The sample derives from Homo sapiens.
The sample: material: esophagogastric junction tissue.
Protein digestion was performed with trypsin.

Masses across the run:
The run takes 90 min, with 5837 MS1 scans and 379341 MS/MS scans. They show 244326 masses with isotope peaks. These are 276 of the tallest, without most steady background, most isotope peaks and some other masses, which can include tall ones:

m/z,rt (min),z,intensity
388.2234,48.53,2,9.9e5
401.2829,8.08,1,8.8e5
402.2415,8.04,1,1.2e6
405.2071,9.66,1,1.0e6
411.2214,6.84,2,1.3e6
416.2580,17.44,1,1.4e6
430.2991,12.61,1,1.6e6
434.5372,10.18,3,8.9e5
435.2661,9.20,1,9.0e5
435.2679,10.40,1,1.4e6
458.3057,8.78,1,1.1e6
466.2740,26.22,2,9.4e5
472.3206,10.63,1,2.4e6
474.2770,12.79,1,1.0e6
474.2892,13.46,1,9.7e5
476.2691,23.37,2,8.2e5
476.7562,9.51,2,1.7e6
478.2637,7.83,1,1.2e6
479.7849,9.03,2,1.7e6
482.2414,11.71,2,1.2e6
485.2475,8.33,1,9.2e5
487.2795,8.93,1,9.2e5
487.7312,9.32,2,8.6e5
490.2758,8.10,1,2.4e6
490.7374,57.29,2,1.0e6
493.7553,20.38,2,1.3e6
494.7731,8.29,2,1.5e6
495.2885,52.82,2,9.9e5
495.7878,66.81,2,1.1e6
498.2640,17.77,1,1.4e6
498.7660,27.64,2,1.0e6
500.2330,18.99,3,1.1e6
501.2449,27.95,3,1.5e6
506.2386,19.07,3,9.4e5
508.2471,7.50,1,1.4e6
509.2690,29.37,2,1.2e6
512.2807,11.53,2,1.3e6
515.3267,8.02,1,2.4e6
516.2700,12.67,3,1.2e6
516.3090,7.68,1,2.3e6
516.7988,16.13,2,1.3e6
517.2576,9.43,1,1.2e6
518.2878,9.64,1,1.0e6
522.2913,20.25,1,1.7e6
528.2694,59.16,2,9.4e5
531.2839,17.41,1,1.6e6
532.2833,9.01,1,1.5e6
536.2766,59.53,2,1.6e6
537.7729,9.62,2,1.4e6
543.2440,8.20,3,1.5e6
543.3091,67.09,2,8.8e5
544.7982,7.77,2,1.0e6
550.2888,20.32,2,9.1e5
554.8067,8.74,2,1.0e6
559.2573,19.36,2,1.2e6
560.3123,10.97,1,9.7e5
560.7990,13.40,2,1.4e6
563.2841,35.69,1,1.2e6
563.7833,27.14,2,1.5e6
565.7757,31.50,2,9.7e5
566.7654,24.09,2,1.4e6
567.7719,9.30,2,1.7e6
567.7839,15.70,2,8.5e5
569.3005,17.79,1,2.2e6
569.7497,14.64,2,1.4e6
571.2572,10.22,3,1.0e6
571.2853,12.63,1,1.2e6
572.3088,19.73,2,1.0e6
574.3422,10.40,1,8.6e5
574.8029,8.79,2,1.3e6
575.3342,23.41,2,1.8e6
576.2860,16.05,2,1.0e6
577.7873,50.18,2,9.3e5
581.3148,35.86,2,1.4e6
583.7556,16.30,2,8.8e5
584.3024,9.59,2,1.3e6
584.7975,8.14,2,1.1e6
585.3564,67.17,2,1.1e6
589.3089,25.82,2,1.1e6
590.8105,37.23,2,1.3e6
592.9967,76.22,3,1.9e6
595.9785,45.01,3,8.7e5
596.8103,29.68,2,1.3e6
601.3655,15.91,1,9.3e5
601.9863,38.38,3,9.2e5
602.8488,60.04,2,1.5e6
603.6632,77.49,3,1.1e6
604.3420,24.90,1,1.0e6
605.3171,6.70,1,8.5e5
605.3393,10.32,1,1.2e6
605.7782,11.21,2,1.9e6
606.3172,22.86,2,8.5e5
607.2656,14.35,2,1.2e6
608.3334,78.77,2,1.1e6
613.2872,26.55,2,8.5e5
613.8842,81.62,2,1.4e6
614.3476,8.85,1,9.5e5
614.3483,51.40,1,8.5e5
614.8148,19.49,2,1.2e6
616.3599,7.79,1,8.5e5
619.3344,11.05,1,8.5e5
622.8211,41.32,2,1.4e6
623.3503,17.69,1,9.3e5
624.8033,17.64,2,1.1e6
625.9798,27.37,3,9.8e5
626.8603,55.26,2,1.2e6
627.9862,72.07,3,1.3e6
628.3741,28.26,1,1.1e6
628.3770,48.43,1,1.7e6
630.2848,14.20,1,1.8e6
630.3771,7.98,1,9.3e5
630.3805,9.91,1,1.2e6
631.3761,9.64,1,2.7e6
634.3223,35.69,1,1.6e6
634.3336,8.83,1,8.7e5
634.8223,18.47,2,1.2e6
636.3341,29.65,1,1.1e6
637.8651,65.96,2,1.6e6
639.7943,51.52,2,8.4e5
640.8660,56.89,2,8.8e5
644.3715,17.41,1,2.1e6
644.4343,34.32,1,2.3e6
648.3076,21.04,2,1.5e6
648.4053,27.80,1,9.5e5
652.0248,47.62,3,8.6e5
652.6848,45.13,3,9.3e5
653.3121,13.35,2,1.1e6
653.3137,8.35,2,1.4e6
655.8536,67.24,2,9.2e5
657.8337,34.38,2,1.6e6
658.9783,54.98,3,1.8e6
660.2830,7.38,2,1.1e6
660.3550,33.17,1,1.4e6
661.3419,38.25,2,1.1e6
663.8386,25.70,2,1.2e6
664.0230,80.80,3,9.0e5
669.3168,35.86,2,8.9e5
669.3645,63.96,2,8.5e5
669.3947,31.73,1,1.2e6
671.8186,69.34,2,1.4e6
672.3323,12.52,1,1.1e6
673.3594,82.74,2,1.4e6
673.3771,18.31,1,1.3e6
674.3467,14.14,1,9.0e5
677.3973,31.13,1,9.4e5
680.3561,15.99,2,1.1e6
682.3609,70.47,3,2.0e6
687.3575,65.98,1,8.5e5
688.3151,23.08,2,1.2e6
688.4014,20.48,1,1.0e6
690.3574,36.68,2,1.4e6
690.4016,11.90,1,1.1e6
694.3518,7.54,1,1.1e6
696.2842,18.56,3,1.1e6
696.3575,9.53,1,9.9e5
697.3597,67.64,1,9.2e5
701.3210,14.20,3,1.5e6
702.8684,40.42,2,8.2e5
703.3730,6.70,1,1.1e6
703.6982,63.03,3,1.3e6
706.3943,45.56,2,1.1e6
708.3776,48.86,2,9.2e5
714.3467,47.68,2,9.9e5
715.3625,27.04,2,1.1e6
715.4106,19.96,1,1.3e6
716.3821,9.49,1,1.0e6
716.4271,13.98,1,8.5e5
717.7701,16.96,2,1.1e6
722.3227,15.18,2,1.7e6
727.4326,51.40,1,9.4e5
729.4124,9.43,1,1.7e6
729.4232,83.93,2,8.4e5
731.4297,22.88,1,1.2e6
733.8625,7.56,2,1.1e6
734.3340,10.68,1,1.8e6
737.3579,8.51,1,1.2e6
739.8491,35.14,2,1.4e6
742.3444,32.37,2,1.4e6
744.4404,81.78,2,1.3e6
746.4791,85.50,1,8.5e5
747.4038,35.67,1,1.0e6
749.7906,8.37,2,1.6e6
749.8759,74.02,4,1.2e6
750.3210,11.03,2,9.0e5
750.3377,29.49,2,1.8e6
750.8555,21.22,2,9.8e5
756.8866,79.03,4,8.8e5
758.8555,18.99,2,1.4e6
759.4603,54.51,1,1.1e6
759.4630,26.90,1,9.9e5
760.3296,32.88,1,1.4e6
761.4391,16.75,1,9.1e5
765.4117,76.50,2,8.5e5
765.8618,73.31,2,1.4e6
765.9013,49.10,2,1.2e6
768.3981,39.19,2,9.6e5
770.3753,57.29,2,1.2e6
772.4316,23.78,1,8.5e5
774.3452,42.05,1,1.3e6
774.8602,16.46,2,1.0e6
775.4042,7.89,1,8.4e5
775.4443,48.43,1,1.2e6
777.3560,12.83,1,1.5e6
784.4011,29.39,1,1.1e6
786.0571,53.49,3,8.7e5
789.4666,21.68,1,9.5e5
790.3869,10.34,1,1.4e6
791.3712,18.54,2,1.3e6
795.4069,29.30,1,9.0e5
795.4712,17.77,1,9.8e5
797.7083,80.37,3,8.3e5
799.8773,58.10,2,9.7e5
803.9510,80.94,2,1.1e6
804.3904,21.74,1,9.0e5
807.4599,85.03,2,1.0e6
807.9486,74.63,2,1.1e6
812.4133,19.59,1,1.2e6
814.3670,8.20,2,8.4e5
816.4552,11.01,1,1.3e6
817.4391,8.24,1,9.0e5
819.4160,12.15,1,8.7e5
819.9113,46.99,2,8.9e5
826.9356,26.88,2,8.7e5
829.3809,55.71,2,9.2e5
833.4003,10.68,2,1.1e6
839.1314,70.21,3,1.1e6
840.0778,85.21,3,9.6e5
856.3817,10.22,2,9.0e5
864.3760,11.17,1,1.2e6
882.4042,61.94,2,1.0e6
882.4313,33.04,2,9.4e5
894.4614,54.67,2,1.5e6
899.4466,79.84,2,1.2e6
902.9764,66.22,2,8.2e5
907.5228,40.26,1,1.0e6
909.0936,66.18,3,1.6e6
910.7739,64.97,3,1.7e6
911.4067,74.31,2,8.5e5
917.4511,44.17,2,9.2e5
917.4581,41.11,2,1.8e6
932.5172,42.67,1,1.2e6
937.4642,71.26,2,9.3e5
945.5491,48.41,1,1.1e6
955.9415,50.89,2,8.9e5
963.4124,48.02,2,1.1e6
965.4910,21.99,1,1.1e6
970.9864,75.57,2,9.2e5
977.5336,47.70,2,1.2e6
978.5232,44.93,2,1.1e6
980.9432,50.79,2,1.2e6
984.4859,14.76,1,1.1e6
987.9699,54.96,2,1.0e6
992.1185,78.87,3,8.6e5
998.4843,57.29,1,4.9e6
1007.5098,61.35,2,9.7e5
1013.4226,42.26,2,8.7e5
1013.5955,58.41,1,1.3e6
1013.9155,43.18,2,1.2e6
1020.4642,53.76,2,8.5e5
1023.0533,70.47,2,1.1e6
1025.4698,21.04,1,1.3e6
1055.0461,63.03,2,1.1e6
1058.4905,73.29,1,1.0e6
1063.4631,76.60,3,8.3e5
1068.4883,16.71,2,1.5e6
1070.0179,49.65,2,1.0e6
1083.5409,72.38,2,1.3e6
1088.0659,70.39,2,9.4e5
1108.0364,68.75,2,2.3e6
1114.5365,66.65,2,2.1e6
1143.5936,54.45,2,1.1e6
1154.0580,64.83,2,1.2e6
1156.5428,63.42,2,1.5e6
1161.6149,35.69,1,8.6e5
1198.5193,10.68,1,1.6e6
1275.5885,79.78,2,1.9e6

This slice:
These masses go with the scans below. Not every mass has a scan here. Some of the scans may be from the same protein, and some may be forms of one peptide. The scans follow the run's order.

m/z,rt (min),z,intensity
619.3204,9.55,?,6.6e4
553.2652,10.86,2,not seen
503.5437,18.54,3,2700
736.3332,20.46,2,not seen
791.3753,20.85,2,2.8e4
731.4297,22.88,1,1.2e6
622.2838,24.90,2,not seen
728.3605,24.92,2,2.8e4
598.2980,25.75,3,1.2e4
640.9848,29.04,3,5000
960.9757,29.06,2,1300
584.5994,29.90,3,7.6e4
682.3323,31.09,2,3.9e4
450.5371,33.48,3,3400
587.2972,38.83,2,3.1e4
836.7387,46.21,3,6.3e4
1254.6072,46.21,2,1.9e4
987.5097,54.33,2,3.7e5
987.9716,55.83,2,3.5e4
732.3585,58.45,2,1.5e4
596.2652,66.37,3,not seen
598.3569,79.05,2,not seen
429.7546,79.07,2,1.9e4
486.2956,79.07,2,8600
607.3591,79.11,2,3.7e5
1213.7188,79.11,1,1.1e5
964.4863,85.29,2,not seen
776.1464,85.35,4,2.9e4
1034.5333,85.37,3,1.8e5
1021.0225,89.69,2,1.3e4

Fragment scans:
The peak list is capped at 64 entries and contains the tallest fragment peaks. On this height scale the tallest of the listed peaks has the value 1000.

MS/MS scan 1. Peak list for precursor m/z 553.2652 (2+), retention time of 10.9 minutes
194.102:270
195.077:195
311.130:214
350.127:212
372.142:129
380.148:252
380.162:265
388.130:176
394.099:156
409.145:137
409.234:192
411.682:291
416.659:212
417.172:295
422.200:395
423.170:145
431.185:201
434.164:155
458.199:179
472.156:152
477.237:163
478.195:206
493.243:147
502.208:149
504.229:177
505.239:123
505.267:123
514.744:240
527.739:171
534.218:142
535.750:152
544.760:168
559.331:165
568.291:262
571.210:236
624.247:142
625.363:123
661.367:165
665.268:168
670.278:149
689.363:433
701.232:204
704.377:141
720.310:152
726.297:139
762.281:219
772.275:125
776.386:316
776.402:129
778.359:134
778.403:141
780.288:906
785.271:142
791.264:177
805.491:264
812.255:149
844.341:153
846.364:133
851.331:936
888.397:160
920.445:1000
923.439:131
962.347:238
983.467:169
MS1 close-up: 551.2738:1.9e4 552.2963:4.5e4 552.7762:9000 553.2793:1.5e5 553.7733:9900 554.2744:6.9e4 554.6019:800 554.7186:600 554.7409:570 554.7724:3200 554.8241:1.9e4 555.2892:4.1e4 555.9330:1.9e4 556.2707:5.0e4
Peak identities: 417.172: b5; 422.200: y3; 493.243: y4; 544.760: precursor-NH3^2; 625.363: y6-CH4SO; 689.363: y6; 776.402: y7; 920.445: y9
Call: GQGSSPVAM[Oxidation]QK
Chance of being right: 99%
Other candidates: none in contention
Source protein: Vinculin (VCL, P18206)

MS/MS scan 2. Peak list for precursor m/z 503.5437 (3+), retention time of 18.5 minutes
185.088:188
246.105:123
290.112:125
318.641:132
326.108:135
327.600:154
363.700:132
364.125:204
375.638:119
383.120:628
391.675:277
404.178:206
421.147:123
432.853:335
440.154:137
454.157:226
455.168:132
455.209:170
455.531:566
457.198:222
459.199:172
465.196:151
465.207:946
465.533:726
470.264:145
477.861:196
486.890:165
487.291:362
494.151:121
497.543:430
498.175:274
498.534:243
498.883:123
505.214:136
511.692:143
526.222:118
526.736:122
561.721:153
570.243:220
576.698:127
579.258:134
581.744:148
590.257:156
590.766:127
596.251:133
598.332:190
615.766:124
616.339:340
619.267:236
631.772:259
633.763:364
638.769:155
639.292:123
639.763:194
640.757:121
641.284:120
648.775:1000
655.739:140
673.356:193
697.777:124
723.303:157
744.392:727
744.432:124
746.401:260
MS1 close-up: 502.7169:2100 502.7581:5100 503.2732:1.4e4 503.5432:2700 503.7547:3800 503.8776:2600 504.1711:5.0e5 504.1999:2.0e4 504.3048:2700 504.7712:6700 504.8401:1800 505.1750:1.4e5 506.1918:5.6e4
Peak identities: 185.088: a2; 246.105: int SAS; 363.700: y7-H2O^2; 432.853: y13^3; 470.264: y4-NH3; 487.291: y4; 497.543: precursor-H2O^3; 526.222: y10^2; 596.251: y12-H2O^2; 598.332: y5-H2O; 616.339: y5; 639.763: y13-H2O^2; 648.775: y13^2; 673.356: y6; 744.392: y7
Call: DPSASPGDAGEQAIR plus a calcium ion in place of two protons (+37.947 Da), site not determined
Chance of being right: 40%
Other candidates: none in contention
Source protein: Vinculin (VCL, P18206), if the peptide is right

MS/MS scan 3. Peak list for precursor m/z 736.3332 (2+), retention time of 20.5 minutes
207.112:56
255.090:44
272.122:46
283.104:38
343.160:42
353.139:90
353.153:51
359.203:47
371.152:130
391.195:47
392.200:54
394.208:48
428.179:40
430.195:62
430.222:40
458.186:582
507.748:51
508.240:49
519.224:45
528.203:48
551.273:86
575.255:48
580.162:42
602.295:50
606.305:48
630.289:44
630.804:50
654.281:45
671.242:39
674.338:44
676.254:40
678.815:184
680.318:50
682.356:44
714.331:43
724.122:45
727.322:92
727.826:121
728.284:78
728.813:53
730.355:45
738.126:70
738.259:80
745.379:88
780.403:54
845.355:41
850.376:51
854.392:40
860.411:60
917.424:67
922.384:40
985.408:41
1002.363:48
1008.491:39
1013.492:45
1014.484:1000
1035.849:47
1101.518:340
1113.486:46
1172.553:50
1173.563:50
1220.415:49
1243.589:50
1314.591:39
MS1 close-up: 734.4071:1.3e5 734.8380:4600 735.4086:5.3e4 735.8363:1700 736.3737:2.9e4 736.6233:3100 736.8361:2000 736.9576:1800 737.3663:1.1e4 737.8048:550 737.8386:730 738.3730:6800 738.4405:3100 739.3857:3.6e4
Peak identities: 272.122: a3; 343.160: a4; 353.139: b4-H2O; 371.152: b4; 458.186: b5; 507.748: y10^2; 630.289: y13^2; 674.338: y6; 678.815: y14^2; 727.322: precursor-H2O^2; 727.826: precursor-NH3^2; 745.379: y7; 860.411: y8; 917.424: y9; 1014.484: y10; 1101.518: y11; 1172.553: y12; 1173.563: y12 13C
Call: DPSASPGDAGEQ[Deamidated]AIR
Chance of being right: 90%
Other candidates: none in contention
Source protein: Vinculin (VCL, P18206)

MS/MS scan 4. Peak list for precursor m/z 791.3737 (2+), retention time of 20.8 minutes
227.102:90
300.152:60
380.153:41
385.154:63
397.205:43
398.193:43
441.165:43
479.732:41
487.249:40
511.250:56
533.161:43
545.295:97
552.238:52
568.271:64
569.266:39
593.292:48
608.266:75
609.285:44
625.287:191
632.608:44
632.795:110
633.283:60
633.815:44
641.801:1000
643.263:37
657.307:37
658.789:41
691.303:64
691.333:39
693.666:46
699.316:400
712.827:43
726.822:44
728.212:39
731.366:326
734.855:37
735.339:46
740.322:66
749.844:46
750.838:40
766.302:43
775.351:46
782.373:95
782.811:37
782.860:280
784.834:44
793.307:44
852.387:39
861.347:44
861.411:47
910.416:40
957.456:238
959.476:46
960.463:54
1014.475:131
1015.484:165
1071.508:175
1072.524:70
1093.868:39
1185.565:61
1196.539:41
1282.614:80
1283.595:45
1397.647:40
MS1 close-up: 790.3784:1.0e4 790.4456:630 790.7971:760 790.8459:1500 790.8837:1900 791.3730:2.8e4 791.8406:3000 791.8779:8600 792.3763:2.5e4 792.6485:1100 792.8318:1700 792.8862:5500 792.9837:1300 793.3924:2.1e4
Peak identities: 227.102: int PE; 300.152: b3; 397.205: b4; 511.250: b5; 545.295: y4; 552.238: int PNGGPE; 568.271: b6; 608.266: b7-NH3; 625.287: b7; 632.795: y12-H2O^2; 633.283: y12-NH3^2; 641.801: y12^2; 657.307: y5-NH3; 699.316: y13^2; 731.366: y6; 782.373: precursor-H2O^2; 782.860: precursor-NH3^2; 957.456: y8; 1014.475: y9; 1015.484: y9 13C; 1071.508: y10; 1185.565: y11; 1282.614: y12; 1397.647: y13
Call: LADPNGGPEGEEQIR
Chance of being right: 99%
Other candidates: none in contention
Source protein: Vinculin (VCL, P18206)

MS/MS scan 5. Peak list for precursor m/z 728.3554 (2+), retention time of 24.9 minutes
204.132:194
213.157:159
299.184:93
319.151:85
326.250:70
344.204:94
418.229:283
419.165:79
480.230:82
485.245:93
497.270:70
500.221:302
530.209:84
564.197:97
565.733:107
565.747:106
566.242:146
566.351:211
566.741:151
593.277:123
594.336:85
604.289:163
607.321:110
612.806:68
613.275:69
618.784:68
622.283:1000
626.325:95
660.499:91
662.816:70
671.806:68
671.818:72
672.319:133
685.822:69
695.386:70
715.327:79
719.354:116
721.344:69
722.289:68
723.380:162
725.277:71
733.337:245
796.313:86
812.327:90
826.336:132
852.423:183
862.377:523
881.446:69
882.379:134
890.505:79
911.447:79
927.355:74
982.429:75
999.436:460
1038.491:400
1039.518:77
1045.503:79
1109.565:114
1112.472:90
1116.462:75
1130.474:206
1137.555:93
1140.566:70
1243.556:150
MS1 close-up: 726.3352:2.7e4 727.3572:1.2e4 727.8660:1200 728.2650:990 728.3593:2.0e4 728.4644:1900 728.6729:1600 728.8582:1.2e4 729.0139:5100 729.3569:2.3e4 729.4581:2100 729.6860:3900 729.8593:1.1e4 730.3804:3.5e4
Peak identities: 204.132: y2; 213.157: b2; 418.229: y4; 500.221: y9^2; 565.747: y10^2; 566.351: a5; 594.336: b5; 604.289: y6; 613.275: y11-H2O^2; 622.283: y11^2; 662.816: y12-H2O^2; 671.818: y12^2; 695.386: a6; 715.327: y7-H2O; 719.354: precursor-H2O^2; 723.380: b6; 733.337: y7; 852.423: b7; 862.377: y8; 999.436: y9; 1038.491: b9; 1109.565: a10; 1112.472: y10-H2O; 1130.474: y10; 1137.555: b10; 1243.556: y11
Call: LVIMHEEGEVDGK
Chance of being right: 99%
Other candidates: none in contention
Source protein: Vinculin (VCL, P18206)

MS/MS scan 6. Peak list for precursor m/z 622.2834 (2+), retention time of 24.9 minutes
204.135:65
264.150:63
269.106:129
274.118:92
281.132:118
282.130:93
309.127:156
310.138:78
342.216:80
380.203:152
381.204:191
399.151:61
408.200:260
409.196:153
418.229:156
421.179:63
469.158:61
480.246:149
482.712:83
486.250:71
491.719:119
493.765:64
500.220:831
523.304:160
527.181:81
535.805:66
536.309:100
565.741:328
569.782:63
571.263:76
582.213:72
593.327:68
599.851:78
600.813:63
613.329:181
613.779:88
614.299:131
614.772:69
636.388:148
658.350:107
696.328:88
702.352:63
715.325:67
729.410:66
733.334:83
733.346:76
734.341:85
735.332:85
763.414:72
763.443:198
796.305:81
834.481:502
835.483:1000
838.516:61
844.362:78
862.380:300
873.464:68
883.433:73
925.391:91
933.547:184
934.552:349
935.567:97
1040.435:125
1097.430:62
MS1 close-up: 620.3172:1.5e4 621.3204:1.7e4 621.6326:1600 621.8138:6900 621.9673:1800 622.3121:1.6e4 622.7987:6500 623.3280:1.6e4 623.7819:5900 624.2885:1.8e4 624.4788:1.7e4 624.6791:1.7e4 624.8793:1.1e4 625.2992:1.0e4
Compared with scan 5, this peptide measures about 212.14 Da lighter. Recurring here: scan 5's y2, y4, y7, y8, y9^2 and y10^2.
Peak identities: 204.135: y2; 418.229: y4; 500.220: y9^2; 565.741: y10^2; 715.325: y7-H2O; 733.334: y7; 844.362: y8-H2O; 862.380: y8; 1040.435: b9
Call: IMHEEGEVDGK
Chance of being right: 99%
Other candidates: none in contention
Source protein: Vinculin (VCL, P18206)

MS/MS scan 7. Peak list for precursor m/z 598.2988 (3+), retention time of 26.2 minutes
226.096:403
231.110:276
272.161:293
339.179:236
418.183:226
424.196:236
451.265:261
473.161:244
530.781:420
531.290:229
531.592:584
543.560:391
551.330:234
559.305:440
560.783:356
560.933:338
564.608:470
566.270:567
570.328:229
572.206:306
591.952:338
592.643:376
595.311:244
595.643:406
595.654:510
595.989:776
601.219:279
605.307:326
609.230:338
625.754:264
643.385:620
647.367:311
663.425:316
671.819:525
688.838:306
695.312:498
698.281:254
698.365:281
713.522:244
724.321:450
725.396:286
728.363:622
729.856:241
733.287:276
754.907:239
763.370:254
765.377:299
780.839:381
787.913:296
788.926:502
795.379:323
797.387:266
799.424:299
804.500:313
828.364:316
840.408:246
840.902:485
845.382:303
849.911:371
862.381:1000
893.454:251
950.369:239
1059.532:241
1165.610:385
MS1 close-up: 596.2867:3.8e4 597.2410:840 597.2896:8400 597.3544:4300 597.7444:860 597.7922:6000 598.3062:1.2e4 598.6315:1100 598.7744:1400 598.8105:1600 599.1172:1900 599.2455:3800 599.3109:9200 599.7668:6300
Peak identities: 451.265: b4; 530.781: b9^2; 595.311: b10^2; 663.425: b6; 671.819: y12^2; 728.363: y13^2; 795.379: b14^2; 840.408: y15^2; 840.902: y15^2 13C; 862.381: y8
Call: ISHLVIMHEEGEVDGK
Chance of being right: 99%
Other candidates: none in contention
Source protein: Vinculin (VCL, P18206)

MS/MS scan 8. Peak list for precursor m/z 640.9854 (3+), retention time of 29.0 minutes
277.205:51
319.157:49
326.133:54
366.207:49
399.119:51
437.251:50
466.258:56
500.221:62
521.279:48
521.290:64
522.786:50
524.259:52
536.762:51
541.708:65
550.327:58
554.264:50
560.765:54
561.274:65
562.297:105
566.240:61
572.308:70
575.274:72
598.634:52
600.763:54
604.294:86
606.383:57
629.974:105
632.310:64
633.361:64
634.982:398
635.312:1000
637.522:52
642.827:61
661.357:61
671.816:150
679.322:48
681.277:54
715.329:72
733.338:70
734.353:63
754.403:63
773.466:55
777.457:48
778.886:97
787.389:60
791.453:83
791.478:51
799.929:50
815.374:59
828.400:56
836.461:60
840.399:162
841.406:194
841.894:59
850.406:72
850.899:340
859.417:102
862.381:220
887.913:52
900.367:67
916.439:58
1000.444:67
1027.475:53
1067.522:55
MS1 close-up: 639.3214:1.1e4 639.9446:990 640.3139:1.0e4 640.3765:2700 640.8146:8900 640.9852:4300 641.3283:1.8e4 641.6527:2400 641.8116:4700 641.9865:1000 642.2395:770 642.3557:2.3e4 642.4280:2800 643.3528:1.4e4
Against scan 7, this peptide measures about 128.06 Da heavier. The peaks in common include that scan's y8, y12^2 and y15^2. Moved by the same mass, divided by the ion's charge: that scan's b6 to 791.478 (b7 here), b14^2 to 859.417 (b15^2 here).
Peak identities: 319.157: y3; 437.251: int SHLV; 500.221: y9^2; 521.290: b9-H2O^2; 562.297: b5-NH3; 604.294: y6; 634.982: precursor-H2O^3; 635.312: precursor-NH3^3; 661.357: b6-NH3; 671.816: y12^2; 679.322: b12-NH3^2; 715.329: y7-H2O; 733.338: y7; 773.466: b7-H2O; 791.478: b7; 840.399: y15^2; 850.406: b15-H2O^2; 850.899: b15-NH3^2; 859.417: b15^2; 862.381: y8; 887.913: b16^2
Call: QISHLVIMHEEGEVDGK
Chance of being right: 99%
Other candidates: none in contention
Source protein: Vinculin (VCL, P18206)

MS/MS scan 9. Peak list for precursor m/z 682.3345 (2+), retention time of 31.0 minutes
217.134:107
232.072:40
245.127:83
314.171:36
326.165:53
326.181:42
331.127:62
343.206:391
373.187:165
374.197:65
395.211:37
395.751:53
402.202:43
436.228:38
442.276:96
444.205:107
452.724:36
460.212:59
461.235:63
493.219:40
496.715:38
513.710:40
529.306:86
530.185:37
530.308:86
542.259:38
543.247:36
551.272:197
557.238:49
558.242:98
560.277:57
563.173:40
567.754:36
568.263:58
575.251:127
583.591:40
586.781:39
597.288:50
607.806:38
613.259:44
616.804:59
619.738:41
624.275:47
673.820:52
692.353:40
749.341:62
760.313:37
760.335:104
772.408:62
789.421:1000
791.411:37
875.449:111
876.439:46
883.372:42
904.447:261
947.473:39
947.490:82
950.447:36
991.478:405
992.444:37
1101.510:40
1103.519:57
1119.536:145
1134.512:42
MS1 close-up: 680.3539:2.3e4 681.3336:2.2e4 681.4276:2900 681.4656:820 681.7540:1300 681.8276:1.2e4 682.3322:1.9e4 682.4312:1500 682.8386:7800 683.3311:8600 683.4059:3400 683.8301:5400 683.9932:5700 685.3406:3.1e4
Peak identities: 217.134: a2; 245.127: b2; 326.181: y3-NH3; 343.206: y3; 373.187: b3; 395.211: y7^2; 442.276: y4; 444.205: int LQSD; 452.724: y8^2; 460.212: b4; 529.306: y5; 551.272: y10-H2O^2; 557.238: b5-H2O; 560.277: y10^2; 575.251: b5; 607.806: y11-H2O^2; 616.804: y11^2; 673.820: precursor-NH3^2; 789.421: y7; 904.447: y8; 991.478: y9; 1101.510: y10-H2O; 1119.536: y10
Call: MLQSDPYSVPAR
Chance of being right: 99%
Other candidates: none in contention
Source protein: Vinculin (VCL, P18206)

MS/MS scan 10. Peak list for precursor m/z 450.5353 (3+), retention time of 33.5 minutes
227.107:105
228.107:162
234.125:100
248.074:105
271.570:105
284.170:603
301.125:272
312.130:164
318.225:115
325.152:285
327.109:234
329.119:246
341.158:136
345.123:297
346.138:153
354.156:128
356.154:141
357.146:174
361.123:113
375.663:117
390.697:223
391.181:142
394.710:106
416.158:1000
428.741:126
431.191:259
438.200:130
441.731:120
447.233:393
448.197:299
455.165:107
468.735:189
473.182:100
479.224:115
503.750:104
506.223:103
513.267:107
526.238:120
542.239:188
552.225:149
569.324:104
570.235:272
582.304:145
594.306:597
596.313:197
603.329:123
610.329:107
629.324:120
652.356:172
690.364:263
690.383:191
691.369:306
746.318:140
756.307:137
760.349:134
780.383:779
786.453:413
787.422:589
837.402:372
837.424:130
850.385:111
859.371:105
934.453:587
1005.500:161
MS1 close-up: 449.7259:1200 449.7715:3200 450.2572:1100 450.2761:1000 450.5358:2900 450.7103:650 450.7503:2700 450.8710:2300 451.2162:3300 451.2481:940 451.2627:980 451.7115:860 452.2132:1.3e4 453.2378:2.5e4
Peak identities: 284.170: y2; 327.109: b3-H2O; 341.158: int PGW; 345.123: b3; 390.697: y5^2; 416.158: b4; 447.233: y3; 448.197: int FYH; 542.239: a6; 552.225: b6-H2O; 570.235: b6; 594.306: y4; 756.307: b7; 780.383: y5; 837.402: y6; 934.453: y7; 1005.500: y8
Call: PSC[Carbamidomethyl]APGWFYHK
Chance of being right: 99%
Other candidates: none in contention
Source protein: Regenerating islet-derived protein 4 (REG4, Q9BYZ8)

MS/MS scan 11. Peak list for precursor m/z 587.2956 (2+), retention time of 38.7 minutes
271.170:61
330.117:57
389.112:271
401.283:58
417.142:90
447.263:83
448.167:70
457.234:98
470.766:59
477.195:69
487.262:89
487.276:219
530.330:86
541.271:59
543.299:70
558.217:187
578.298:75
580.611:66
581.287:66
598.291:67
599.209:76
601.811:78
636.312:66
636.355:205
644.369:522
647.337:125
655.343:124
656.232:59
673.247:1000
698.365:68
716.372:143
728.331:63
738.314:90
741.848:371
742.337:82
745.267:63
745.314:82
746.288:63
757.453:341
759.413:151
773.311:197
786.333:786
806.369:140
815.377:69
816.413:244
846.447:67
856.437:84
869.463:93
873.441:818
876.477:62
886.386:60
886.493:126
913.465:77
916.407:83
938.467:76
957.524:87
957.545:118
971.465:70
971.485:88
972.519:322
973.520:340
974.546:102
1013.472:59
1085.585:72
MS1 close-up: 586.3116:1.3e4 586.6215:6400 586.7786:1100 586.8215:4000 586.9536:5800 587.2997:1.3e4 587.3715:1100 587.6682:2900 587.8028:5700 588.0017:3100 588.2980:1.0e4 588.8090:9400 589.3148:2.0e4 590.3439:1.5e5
Peak identities: 401.283: y3; 417.142: b4; 530.330: y4; 578.298: precursor-H2O^2; 644.369: y5; 745.314: a7; 757.453: y6; 773.311: b7; 869.463: y7-NH3; 886.386: b8; 886.493: y7; 957.545: y8
Call: M[Oxidation]S[Dehydrated]AEINEIIR
Chance of being right: 90%
Other candidates: none in contention
Source protein: Vinculin (VCL, P18206)

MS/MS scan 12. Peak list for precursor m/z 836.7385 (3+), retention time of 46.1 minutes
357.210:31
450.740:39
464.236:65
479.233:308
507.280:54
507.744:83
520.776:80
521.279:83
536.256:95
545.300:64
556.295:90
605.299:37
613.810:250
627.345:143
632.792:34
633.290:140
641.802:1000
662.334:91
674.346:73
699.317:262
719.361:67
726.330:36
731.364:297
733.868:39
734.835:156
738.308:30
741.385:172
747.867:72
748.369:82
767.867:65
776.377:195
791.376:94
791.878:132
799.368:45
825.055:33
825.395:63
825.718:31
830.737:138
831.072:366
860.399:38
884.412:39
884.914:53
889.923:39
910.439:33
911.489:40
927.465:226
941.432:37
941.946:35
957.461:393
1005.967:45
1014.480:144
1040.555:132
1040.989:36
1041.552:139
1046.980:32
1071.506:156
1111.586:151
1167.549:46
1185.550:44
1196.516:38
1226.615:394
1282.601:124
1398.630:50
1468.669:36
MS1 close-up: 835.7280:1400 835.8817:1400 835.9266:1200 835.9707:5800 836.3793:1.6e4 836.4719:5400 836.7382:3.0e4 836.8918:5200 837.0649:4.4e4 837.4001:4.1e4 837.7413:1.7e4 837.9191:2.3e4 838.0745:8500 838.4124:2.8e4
Against scan 4, this peptide measures about 926.46 Da heavier. Shared peaks include that scan's y6, y8, y9, y10, y11, y12, y12^2 and y13^2. Shifted by that mass: that scan's b3 to 1226.615 (b11 here).
Peak identities: 357.210: b3; 464.236: b8^2; 479.233: y8^2; 507.744: y9^2; 520.776: b9^2; 521.279: b9^2 13C; 536.256: y10^2; 545.300: y4; 556.295: b10^2; 605.299: b11-NH3^2; 613.810: b11^2; 627.345: b6; 632.792: y12-H2O^2; 633.290: y12-NH3^2; 641.802: y12^2; 662.334: b12^2; 674.346: y5; 699.317: y13^2; 719.361: b13^2; 731.364: y6; 734.835: y14^2; 741.385: b7; 747.867: b14^2; 748.369: b14^2 13C; 767.867: b15-NH3^2; 776.377: b15^2; 791.376: y15^2; 791.878: y15^2 13C; 830.737: precursor-H2O^3; 831.072: precursor-NH3^3; 860.399: y7; 884.412: y16^2; 884.914: y16^2 13C; 910.439: b8-NH3; 927.465: b8; 941.432: y17^2; 957.461: y8; 1014.480: y9; 1040.555: b9; 1040.989: y19^2; 1041.552: b9 13C; 1046.980: b20^2; 1071.506: y10; 1111.586: b10; 1167.549: b22^2; 1185.550: y11; 1226.615: b11; 1282.601: y12; 1468.669: y14
Call: KIDAAQNWLADPNGGPEGEEQIR
Chance of being right: 99%
Other candidates: none in contention
Source protein: Vinculin (VCL, P18206)

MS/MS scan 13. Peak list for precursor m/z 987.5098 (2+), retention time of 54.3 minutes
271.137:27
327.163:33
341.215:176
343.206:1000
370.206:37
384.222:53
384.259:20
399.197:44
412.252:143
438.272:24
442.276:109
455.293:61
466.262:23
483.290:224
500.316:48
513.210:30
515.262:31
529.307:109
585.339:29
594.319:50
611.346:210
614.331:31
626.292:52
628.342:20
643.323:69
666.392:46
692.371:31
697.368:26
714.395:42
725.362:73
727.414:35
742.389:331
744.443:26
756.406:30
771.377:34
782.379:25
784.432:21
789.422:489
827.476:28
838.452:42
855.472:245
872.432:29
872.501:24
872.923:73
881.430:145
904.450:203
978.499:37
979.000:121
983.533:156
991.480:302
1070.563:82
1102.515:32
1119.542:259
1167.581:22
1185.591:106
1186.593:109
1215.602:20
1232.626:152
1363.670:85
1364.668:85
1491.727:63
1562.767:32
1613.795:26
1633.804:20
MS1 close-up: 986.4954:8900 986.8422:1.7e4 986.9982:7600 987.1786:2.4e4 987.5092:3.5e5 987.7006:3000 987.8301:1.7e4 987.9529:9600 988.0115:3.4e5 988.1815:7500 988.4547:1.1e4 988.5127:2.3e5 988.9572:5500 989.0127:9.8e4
Relative to scan 9, the neutral mass is about 610.35 Da heavier. Shared peaks include scan 9's y3, y4, y5, y7, y8, y9 and y10. Moved by the same mass: scan 9's b2 to 855.472 (b8 here), b3 to 983.533 (b9 here), b4 to 1070.563 (b10 here), b5 to 1185.591 (b11 here).
Peak identities: 271.137: int QAA; 341.215: b3; 343.206: y3; 370.206: int VQAA; 384.259: a4; 399.197: int QAAQ; 412.252: b4; 442.276: y4; 455.293: a5; 466.262: b5-NH3; 483.290: b5; 529.307: y5; 594.319: b6-NH3; 611.346: b6; 692.371: y6; 714.395: a7; 725.362: b7-NH3; 742.389: b7; 789.422: y7; 827.476: a8; 838.452: b8-NH3; 855.472: b8; 872.432: y16-H2O^2; 872.923: y16-NH3^2; 881.430: y16^2; 904.450: y8; 978.499: precursor-H2O^2; 979.000: precursor-NH3^2; 983.533: b9; 991.480: y9; 1070.563: b10; 1102.515: y10-NH3; 1119.542: y10; 1167.581: b11-H2O; 1185.591: b11; 1186.593: b11 13C; 1215.602: y11-NH3; 1232.626: y11; 1363.670: y12; 1364.668: y12 13C; 1491.727: y13; 1562.767: y14; 1613.795: b15-H2O; 1633.804: y15
Call: LVQAAQMLQSDPYSVPAR
Chance of being right: 99%
Other candidates: none in contention
Source protein: Vinculin (VCL, P18206)

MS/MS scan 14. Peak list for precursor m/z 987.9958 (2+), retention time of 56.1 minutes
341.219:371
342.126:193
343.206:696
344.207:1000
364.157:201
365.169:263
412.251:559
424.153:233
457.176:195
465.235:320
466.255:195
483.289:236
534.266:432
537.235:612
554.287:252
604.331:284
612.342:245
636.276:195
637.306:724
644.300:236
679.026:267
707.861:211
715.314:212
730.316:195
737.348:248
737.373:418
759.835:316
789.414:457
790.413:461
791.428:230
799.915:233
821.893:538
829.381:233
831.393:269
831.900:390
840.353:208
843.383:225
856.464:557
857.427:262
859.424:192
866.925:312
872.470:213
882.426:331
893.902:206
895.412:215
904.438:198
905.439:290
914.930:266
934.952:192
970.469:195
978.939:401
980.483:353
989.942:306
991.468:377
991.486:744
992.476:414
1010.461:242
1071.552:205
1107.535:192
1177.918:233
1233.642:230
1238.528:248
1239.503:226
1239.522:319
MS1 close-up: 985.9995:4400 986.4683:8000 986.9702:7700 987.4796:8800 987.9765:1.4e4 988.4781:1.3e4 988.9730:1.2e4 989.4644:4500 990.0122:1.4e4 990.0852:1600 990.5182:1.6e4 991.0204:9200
Against scan 13, this peptide measures about 0.97 Da heavier. Recurring here: that scan's b3, b4, b5, y3, y7, y8 and y9. Shifted by that mass: scan 13's b8 to 856.464, b10 to 1071.552.
Peak identities: 341.219: b3; 343.206: y3; 412.251: b4; 483.289: b5; 612.342: b6; 789.414: y7; 790.413: y7 13C; 856.464: b8; 904.438: y8; 991.486: y9; 1071.552: b10
Call: LVQAAQ[Deamidated]MLQSDPYSVPAR
Chance of being right: 95%
Other candidates: none in contention
Source protein: Vinculin (VCL, P18206)

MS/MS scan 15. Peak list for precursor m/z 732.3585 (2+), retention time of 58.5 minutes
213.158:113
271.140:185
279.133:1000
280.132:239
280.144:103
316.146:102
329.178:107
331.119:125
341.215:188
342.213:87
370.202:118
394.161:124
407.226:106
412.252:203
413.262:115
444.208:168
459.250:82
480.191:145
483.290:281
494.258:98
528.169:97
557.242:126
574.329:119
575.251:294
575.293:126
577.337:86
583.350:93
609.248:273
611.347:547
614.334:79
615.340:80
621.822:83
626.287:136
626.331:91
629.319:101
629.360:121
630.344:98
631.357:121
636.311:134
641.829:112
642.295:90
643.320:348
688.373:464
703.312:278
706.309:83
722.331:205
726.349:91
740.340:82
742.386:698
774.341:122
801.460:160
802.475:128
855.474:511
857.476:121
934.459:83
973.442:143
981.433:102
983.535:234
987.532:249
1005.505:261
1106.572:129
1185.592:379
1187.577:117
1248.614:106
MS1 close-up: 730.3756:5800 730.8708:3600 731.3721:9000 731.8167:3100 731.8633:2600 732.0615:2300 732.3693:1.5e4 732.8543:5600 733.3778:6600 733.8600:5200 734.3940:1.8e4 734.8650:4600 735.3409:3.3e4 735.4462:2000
Against scan 13, the neutral mass is about 510.30 Da lighter. Shared peaks include scan 13's b3, b4, b5, b6, b7, b8, b9 and b11. Shifted by that mass: scan 13's y10 to 609.248 (y5 here), y11 to 722.331 (y6 here), y13 to 981.433 (y8 here).
Peak identities: 213.158: b2; 271.140: int QAA; 279.133: y2; 329.178: int LQS; 341.215: b3; 394.161: y3; 412.252: b4; 444.208: int LQSD; 483.290: b5; 583.350: a6; 609.248: y5; 611.347: b6; 722.331: y6; 742.386: b7; 855.474: b8; 981.433: y8; 983.535: b9; 1185.592: b11
Call: LVQAAQMLQSDPY
Chance of being right: 99%
Other candidates: none in contention
Source protein: Vinculin (VCL, P18206)

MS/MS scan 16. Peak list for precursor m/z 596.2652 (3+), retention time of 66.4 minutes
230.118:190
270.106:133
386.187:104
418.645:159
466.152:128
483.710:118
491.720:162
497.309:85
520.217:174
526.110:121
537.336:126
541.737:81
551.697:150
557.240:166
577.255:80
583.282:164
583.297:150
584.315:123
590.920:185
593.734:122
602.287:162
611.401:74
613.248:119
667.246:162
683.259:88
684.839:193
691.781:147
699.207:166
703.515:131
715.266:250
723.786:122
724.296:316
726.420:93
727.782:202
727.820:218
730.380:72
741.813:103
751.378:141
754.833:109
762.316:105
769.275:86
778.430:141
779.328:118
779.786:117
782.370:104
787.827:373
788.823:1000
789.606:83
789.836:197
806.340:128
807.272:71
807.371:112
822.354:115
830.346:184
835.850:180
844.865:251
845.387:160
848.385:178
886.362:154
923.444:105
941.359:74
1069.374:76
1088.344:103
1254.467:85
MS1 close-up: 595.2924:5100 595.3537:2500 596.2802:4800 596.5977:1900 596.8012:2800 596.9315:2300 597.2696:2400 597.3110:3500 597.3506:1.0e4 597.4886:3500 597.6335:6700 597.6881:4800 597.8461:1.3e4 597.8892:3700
Peak identities: 537.336: b5-H2O; 667.246: y11^2; 715.266: y6; 723.786: y12^2; 787.827: y13^2; 835.850: y14-NH3^2
Call: VLQLTSWDEDAWASK with a calcium ion in place of two protons (+37.947 Da); the site is not settled
Chance of being right: 40%
Other candidates: none in contention
Source protein: Vinculin (VCL, P18206), if the peptide is right

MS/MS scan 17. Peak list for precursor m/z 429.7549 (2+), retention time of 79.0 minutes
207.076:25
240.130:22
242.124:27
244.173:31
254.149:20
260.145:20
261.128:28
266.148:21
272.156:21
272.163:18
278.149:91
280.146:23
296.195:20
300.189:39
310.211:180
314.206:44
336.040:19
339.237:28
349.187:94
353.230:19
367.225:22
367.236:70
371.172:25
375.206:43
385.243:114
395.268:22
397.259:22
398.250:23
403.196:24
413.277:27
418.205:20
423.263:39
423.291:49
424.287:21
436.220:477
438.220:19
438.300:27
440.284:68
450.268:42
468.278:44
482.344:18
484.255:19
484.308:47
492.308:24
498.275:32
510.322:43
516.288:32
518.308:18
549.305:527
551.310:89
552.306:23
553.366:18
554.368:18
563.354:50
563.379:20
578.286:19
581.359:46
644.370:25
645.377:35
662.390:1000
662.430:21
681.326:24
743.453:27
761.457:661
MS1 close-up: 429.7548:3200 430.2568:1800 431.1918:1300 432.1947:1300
Peak identities: 261.128: y2-NH3; 266.148: y5-H2O^2; 278.149: y2; 296.195: int LIS-H2O; 310.211: b3; 314.206: int LIS; 349.187: y3; 385.243: int LISA; 403.196: int ISAM; 418.205: y4-H2O; 423.291: b4; 436.220: y4; 492.308: b5-H2O; 510.322: b5; 549.305: y5; 553.366: a6; 563.354: b6-H2O; 581.359: b6; 644.370: y6-H2O; 662.390: y6; 743.453: y7-H2O; 761.457: y7
Call: PVLISAMK
Chance of being right: 99%
Other candidates: none in contention
Source protein: Vinculin (VCL, P18206)

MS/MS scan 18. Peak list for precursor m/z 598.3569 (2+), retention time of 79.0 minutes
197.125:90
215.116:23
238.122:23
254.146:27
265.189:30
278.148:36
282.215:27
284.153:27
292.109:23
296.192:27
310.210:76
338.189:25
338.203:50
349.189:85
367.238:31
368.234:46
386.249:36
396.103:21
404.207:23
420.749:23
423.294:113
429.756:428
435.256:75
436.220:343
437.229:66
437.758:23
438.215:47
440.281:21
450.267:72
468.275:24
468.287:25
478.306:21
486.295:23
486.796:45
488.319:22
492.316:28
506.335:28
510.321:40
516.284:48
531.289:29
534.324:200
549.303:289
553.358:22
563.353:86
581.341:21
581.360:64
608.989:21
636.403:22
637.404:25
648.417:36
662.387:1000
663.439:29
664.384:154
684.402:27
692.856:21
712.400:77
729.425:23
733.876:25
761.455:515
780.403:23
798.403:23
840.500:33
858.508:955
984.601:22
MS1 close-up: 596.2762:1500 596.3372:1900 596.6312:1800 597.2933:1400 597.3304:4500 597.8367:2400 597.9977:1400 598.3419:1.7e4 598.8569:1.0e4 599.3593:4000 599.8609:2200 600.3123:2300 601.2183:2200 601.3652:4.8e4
Against scan 17, this peptide measures about 337.20 Da heavier. Shared peaks include that scan's y2, y3, y4, y5, y6 and y7.
Peak identities: 197.125: a2; 278.148: y2; 310.210: a3; 338.203: b3; 349.189: y3; 420.749: y8-H2O^2; 423.294: int LLPV; 429.756: y8^2; 435.256: b4; 436.220: y4; 486.295: y9^2; 510.321: int PVLIS; 531.289: y5-H2O; 534.324: b5; 549.303: y5; 581.360: int PVLISA; 662.387: y6; 761.455: y7; 840.500: y8-H2O; 858.508: y8
Call: [Glu->pyro-Glu]-ELLPVLISAMK
Chance of being right: 75%
Other candidates: none in contention
Source protein: Vinculin (VCL, P18206), if the peptide is right

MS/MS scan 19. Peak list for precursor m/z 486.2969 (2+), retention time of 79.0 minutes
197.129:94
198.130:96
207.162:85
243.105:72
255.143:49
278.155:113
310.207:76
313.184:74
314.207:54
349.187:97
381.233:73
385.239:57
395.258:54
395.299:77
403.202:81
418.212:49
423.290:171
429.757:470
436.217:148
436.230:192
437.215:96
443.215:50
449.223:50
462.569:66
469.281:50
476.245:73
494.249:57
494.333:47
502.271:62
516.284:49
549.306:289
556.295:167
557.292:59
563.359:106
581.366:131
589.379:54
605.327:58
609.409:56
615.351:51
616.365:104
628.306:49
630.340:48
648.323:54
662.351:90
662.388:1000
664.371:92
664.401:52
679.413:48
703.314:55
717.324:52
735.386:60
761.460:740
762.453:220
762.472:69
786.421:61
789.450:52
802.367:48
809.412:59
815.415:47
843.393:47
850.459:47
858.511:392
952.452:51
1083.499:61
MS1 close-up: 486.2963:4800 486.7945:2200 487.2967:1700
Relative to scan 17, the neutral mass is about 113.08 Da heavier. The two peak together, so the shorter may have broken off the longer in the ion source. Shared peaks include scan 17's y2, y3, y4, y5, y6 and y7. Moved by the same mass: scan 17's b3 to 423.290 (b4 here).
Peak identities: 197.129: int PV; 278.155: y2; 310.207: b3; 314.207: int LIS; 349.187: y3; 381.233: y7^2; 395.299: a4; 403.202: int ISAM; 418.212: y4-H2O; 423.290: b4; 429.757: y8^2; 436.217: y4; 549.306: y5; 581.366: int PVLISA; 662.388: y6; 761.460: y7; 858.511: y8
Call: LPVLISAMK
Chance of being right: 99%
Other candidates: none in contention
Source protein: Vinculin (VCL, P18206)

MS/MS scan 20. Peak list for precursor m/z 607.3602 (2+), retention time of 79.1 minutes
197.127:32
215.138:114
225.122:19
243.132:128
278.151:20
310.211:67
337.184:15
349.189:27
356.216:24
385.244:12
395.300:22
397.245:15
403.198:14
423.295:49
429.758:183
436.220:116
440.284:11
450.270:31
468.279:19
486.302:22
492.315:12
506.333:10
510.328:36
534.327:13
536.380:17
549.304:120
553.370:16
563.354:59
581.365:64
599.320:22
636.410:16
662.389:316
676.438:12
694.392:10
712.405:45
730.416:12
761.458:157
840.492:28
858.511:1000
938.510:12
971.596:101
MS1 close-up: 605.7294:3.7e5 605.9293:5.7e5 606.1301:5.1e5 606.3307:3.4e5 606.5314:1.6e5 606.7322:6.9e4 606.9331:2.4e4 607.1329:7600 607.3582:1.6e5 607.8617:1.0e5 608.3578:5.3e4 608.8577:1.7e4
Relative to scan 19, this peptide measures about 242.13 Da heavier. Recurring here: that scan's y2, y3, y4, y5, y6, y7, y8 and y8^2.
Peak identities: 197.127: int PV; 215.138: a2; 225.122: b2-H2O; 243.132: b2; 278.151: y2; 310.211: int LPV; 349.189: y3; 356.216: b3; 385.244: int LISA; 403.198: int ISAM; 423.295: int LLPV; 429.758: y8^2; 436.220: y4; 486.302: y9^2; 510.328: int PVLIS; 534.327: b5-H2O; 549.304: y5; 581.365: int PVLISA; 662.389: y6; 761.458: y7; 840.492: y8-H2O; 858.511: y8; 971.596: y9
Call: ELLPVLISAMK
Chance of being right: 99%
Other candidates: none in contention
Source protein: Vinculin (VCL, P18206)

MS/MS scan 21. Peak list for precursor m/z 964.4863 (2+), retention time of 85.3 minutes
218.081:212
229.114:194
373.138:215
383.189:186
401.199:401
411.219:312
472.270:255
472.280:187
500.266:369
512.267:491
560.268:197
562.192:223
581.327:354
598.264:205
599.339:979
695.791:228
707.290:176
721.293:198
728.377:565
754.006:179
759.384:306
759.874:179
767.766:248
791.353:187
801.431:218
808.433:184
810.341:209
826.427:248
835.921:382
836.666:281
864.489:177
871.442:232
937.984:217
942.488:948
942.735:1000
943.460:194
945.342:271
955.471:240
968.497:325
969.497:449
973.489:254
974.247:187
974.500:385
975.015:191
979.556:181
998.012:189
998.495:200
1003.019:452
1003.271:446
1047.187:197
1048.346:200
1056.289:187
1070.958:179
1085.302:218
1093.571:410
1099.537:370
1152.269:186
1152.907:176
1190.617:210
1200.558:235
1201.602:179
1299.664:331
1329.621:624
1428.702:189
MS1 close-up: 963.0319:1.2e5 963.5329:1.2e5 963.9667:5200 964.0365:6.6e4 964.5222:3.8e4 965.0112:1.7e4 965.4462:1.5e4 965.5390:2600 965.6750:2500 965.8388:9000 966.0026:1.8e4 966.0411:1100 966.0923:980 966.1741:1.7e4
Peak identities: 383.189: b4-H2O; 401.199: b4; 411.219: y3; 472.270: a5; 500.266: b5; 512.267: y4; 581.327: b6-H2O; 599.339: b6; 728.377: b7; 955.471: precursor-H2O^2; 968.497: y8; 1099.537: y9; 1200.558: y10; 1329.621: y11; 1428.702: y12
Call: TVAEVVETMEDLVTYTK
Chance of being right: 99%
Other candidates: none in contention
Source protein: Vinculin (VCL, P18206)

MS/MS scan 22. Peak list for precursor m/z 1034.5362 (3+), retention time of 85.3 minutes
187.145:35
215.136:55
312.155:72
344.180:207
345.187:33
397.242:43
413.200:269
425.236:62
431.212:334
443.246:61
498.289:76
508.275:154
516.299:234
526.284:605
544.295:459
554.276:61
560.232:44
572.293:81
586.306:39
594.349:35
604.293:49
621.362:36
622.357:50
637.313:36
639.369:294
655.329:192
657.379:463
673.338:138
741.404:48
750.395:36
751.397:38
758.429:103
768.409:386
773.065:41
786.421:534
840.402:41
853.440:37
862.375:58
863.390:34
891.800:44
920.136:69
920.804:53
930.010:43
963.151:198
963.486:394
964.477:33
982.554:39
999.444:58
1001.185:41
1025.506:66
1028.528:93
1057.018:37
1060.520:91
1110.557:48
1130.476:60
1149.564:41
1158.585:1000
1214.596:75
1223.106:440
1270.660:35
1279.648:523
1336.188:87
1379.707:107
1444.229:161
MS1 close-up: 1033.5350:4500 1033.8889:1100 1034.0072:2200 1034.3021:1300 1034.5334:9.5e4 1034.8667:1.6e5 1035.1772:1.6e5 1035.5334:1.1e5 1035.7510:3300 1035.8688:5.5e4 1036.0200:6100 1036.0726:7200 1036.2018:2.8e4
Compared with scan 8, the neutral mass is about 1180.65 Da heavier. Shared peaks include scan 8's y6, y8 and y15^2.
Peak identities: 187.145: a2; 215.136: b2; 344.180: b3; 413.200: b4-H2O; 431.212: b4; 443.246: int IESI; 516.299: a5; 526.284: b5-H2O; 544.295: b5; 604.293: y6; 639.369: b6-H2O; 657.379: b6; 758.429: a7; 768.409: b7-H2O; 786.421: b7; 840.402: y15^2; 862.375: y8; 920.136: y25^3; 930.010: b17^2; 963.151: y26^3; 963.486: y26^3 13C; 982.554: b9; 999.444: y9; 1028.528: precursor-H2O^3; 1060.520: y19^2; 1130.476: y10; 1149.564: y21-H2O^2; 1158.585: y21^2; 1214.596: y22-NH3^2; 1223.106: y22^2; 1279.648: y23^2; 1336.188: y24^2; 1379.707: y25^2; 1444.229: y26^2
Call: TIESILEPVAQQISHLVIMHEEGEVDGK
Chance of being right: 90%
Other candidates: none in contention
Source protein: Vinculin (VCL, P18206)

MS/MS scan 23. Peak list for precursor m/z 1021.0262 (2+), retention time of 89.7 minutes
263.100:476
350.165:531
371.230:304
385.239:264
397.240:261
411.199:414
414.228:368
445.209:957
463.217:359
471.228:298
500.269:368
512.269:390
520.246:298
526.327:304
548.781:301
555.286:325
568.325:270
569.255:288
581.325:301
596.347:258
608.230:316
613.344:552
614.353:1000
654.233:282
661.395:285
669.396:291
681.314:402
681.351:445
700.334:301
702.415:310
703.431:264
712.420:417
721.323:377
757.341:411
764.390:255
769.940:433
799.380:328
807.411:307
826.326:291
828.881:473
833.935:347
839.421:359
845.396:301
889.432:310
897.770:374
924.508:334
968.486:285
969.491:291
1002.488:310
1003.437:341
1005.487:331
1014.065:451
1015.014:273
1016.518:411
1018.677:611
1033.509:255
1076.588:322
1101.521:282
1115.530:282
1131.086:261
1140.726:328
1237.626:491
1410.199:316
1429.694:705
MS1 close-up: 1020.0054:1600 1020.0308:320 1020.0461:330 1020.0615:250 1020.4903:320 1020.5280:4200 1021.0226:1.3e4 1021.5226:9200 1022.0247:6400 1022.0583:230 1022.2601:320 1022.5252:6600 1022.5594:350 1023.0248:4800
Peak identities: 385.239: b4; 512.269: y4; 613.344: b6; 712.420: b7; 764.390: y13^2; 924.508: b9-H2O; 968.486: y8; 969.491: y8 13C
Call: LTVAEVVETMEDLVTYTK
Chance of being right: 50%
Other candidates: DFSLILDDVAITELSFSR 10%
The evidence is split between these peptides.
Source protein: Vinculin (VCL, P18206), if the peptide is right

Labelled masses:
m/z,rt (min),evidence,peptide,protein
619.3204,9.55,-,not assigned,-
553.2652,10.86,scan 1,GQGSSPVAM[Oxidation]QK,VCL
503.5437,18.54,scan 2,"DPSASPGDAGEQAIR, carrying a calcium ion in place of two protons (+37.947 Da) at an undetermined site (only a guess)","VCL, if the peptide is right"
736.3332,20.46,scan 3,DPSASPGDAGEQ[Deamidated]AIR,VCL
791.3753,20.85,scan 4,LADPNGGPEGEEQIR,VCL
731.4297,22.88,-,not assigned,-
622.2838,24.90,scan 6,IMHEEGEVDGK,VCL
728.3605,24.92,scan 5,LVIMHEEGEVDGK,VCL
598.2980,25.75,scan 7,ISHLVIMHEEGEVDGK,VCL
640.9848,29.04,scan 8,QISHLVIMHEEGEVDGK,VCL
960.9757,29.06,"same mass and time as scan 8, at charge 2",QISHLVIMHEEGEVDGK,VCL
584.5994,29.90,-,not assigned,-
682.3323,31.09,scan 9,MLQSDPYSVPAR,VCL
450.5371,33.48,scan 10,PSC[Carbamidomethyl]APGWFYHK,REG4
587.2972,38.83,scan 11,M[Oxidation]S[Dehydrated]AEINEIIR,VCL
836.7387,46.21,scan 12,KIDAAQNWLADPNGGPEGEEQIR,VCL
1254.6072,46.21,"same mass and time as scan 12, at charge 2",KIDAAQNWLADPNGGPEGEEQIR,VCL
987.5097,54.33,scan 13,LVQAAQMLQSDPYSVPAR,VCL
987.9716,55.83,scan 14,LVQAAQ[Deamidated]MLQSDPYSVPAR,VCL
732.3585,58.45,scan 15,LVQAAQMLQSDPY,VCL
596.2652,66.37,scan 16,VLQLTSWDEDAWASK with a calcium ion in place of two protons (+37.947 Da); the site is not settled (only a guess),"VCL, if the peptide is right"
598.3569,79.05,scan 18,[Glu->pyro-Glu]-ELLPVLISAMK (uncertain),"VCL, if the peptide is right"
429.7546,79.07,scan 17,PVLISAMK,VCL
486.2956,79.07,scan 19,LPVLISAMK,VCL
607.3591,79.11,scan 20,ELLPVLISAMK,VCL
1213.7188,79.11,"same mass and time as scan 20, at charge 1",ELLPVLISAMK,VCL
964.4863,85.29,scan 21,TVAEVVETMEDLVTYTK,VCL
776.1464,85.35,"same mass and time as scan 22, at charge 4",TIESILEPVAQQISHLVIMHEEGEVDGK,VCL
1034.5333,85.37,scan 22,TIESILEPVAQQISHLVIMHEEGEVDGK,VCL
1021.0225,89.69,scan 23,LTVAEVVETMEDLVTYTK (only a guess),"VCL, if the peptide is right"

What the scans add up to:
- Scans 1, 3, 4, 5, 6, 7, 8, 9, 11, 12, 13, 14, 15, 17, 19, 20, 21 and 22: 17 peptides of Vinculin (VCL, P18206). These scans cover residues 8-35, 88-105, 146-162, 200-210, 237-246, 286-300, 342-352 and 387-409 of its 1134 residues. Scans 2, 16, 18 and 23 may belong here too.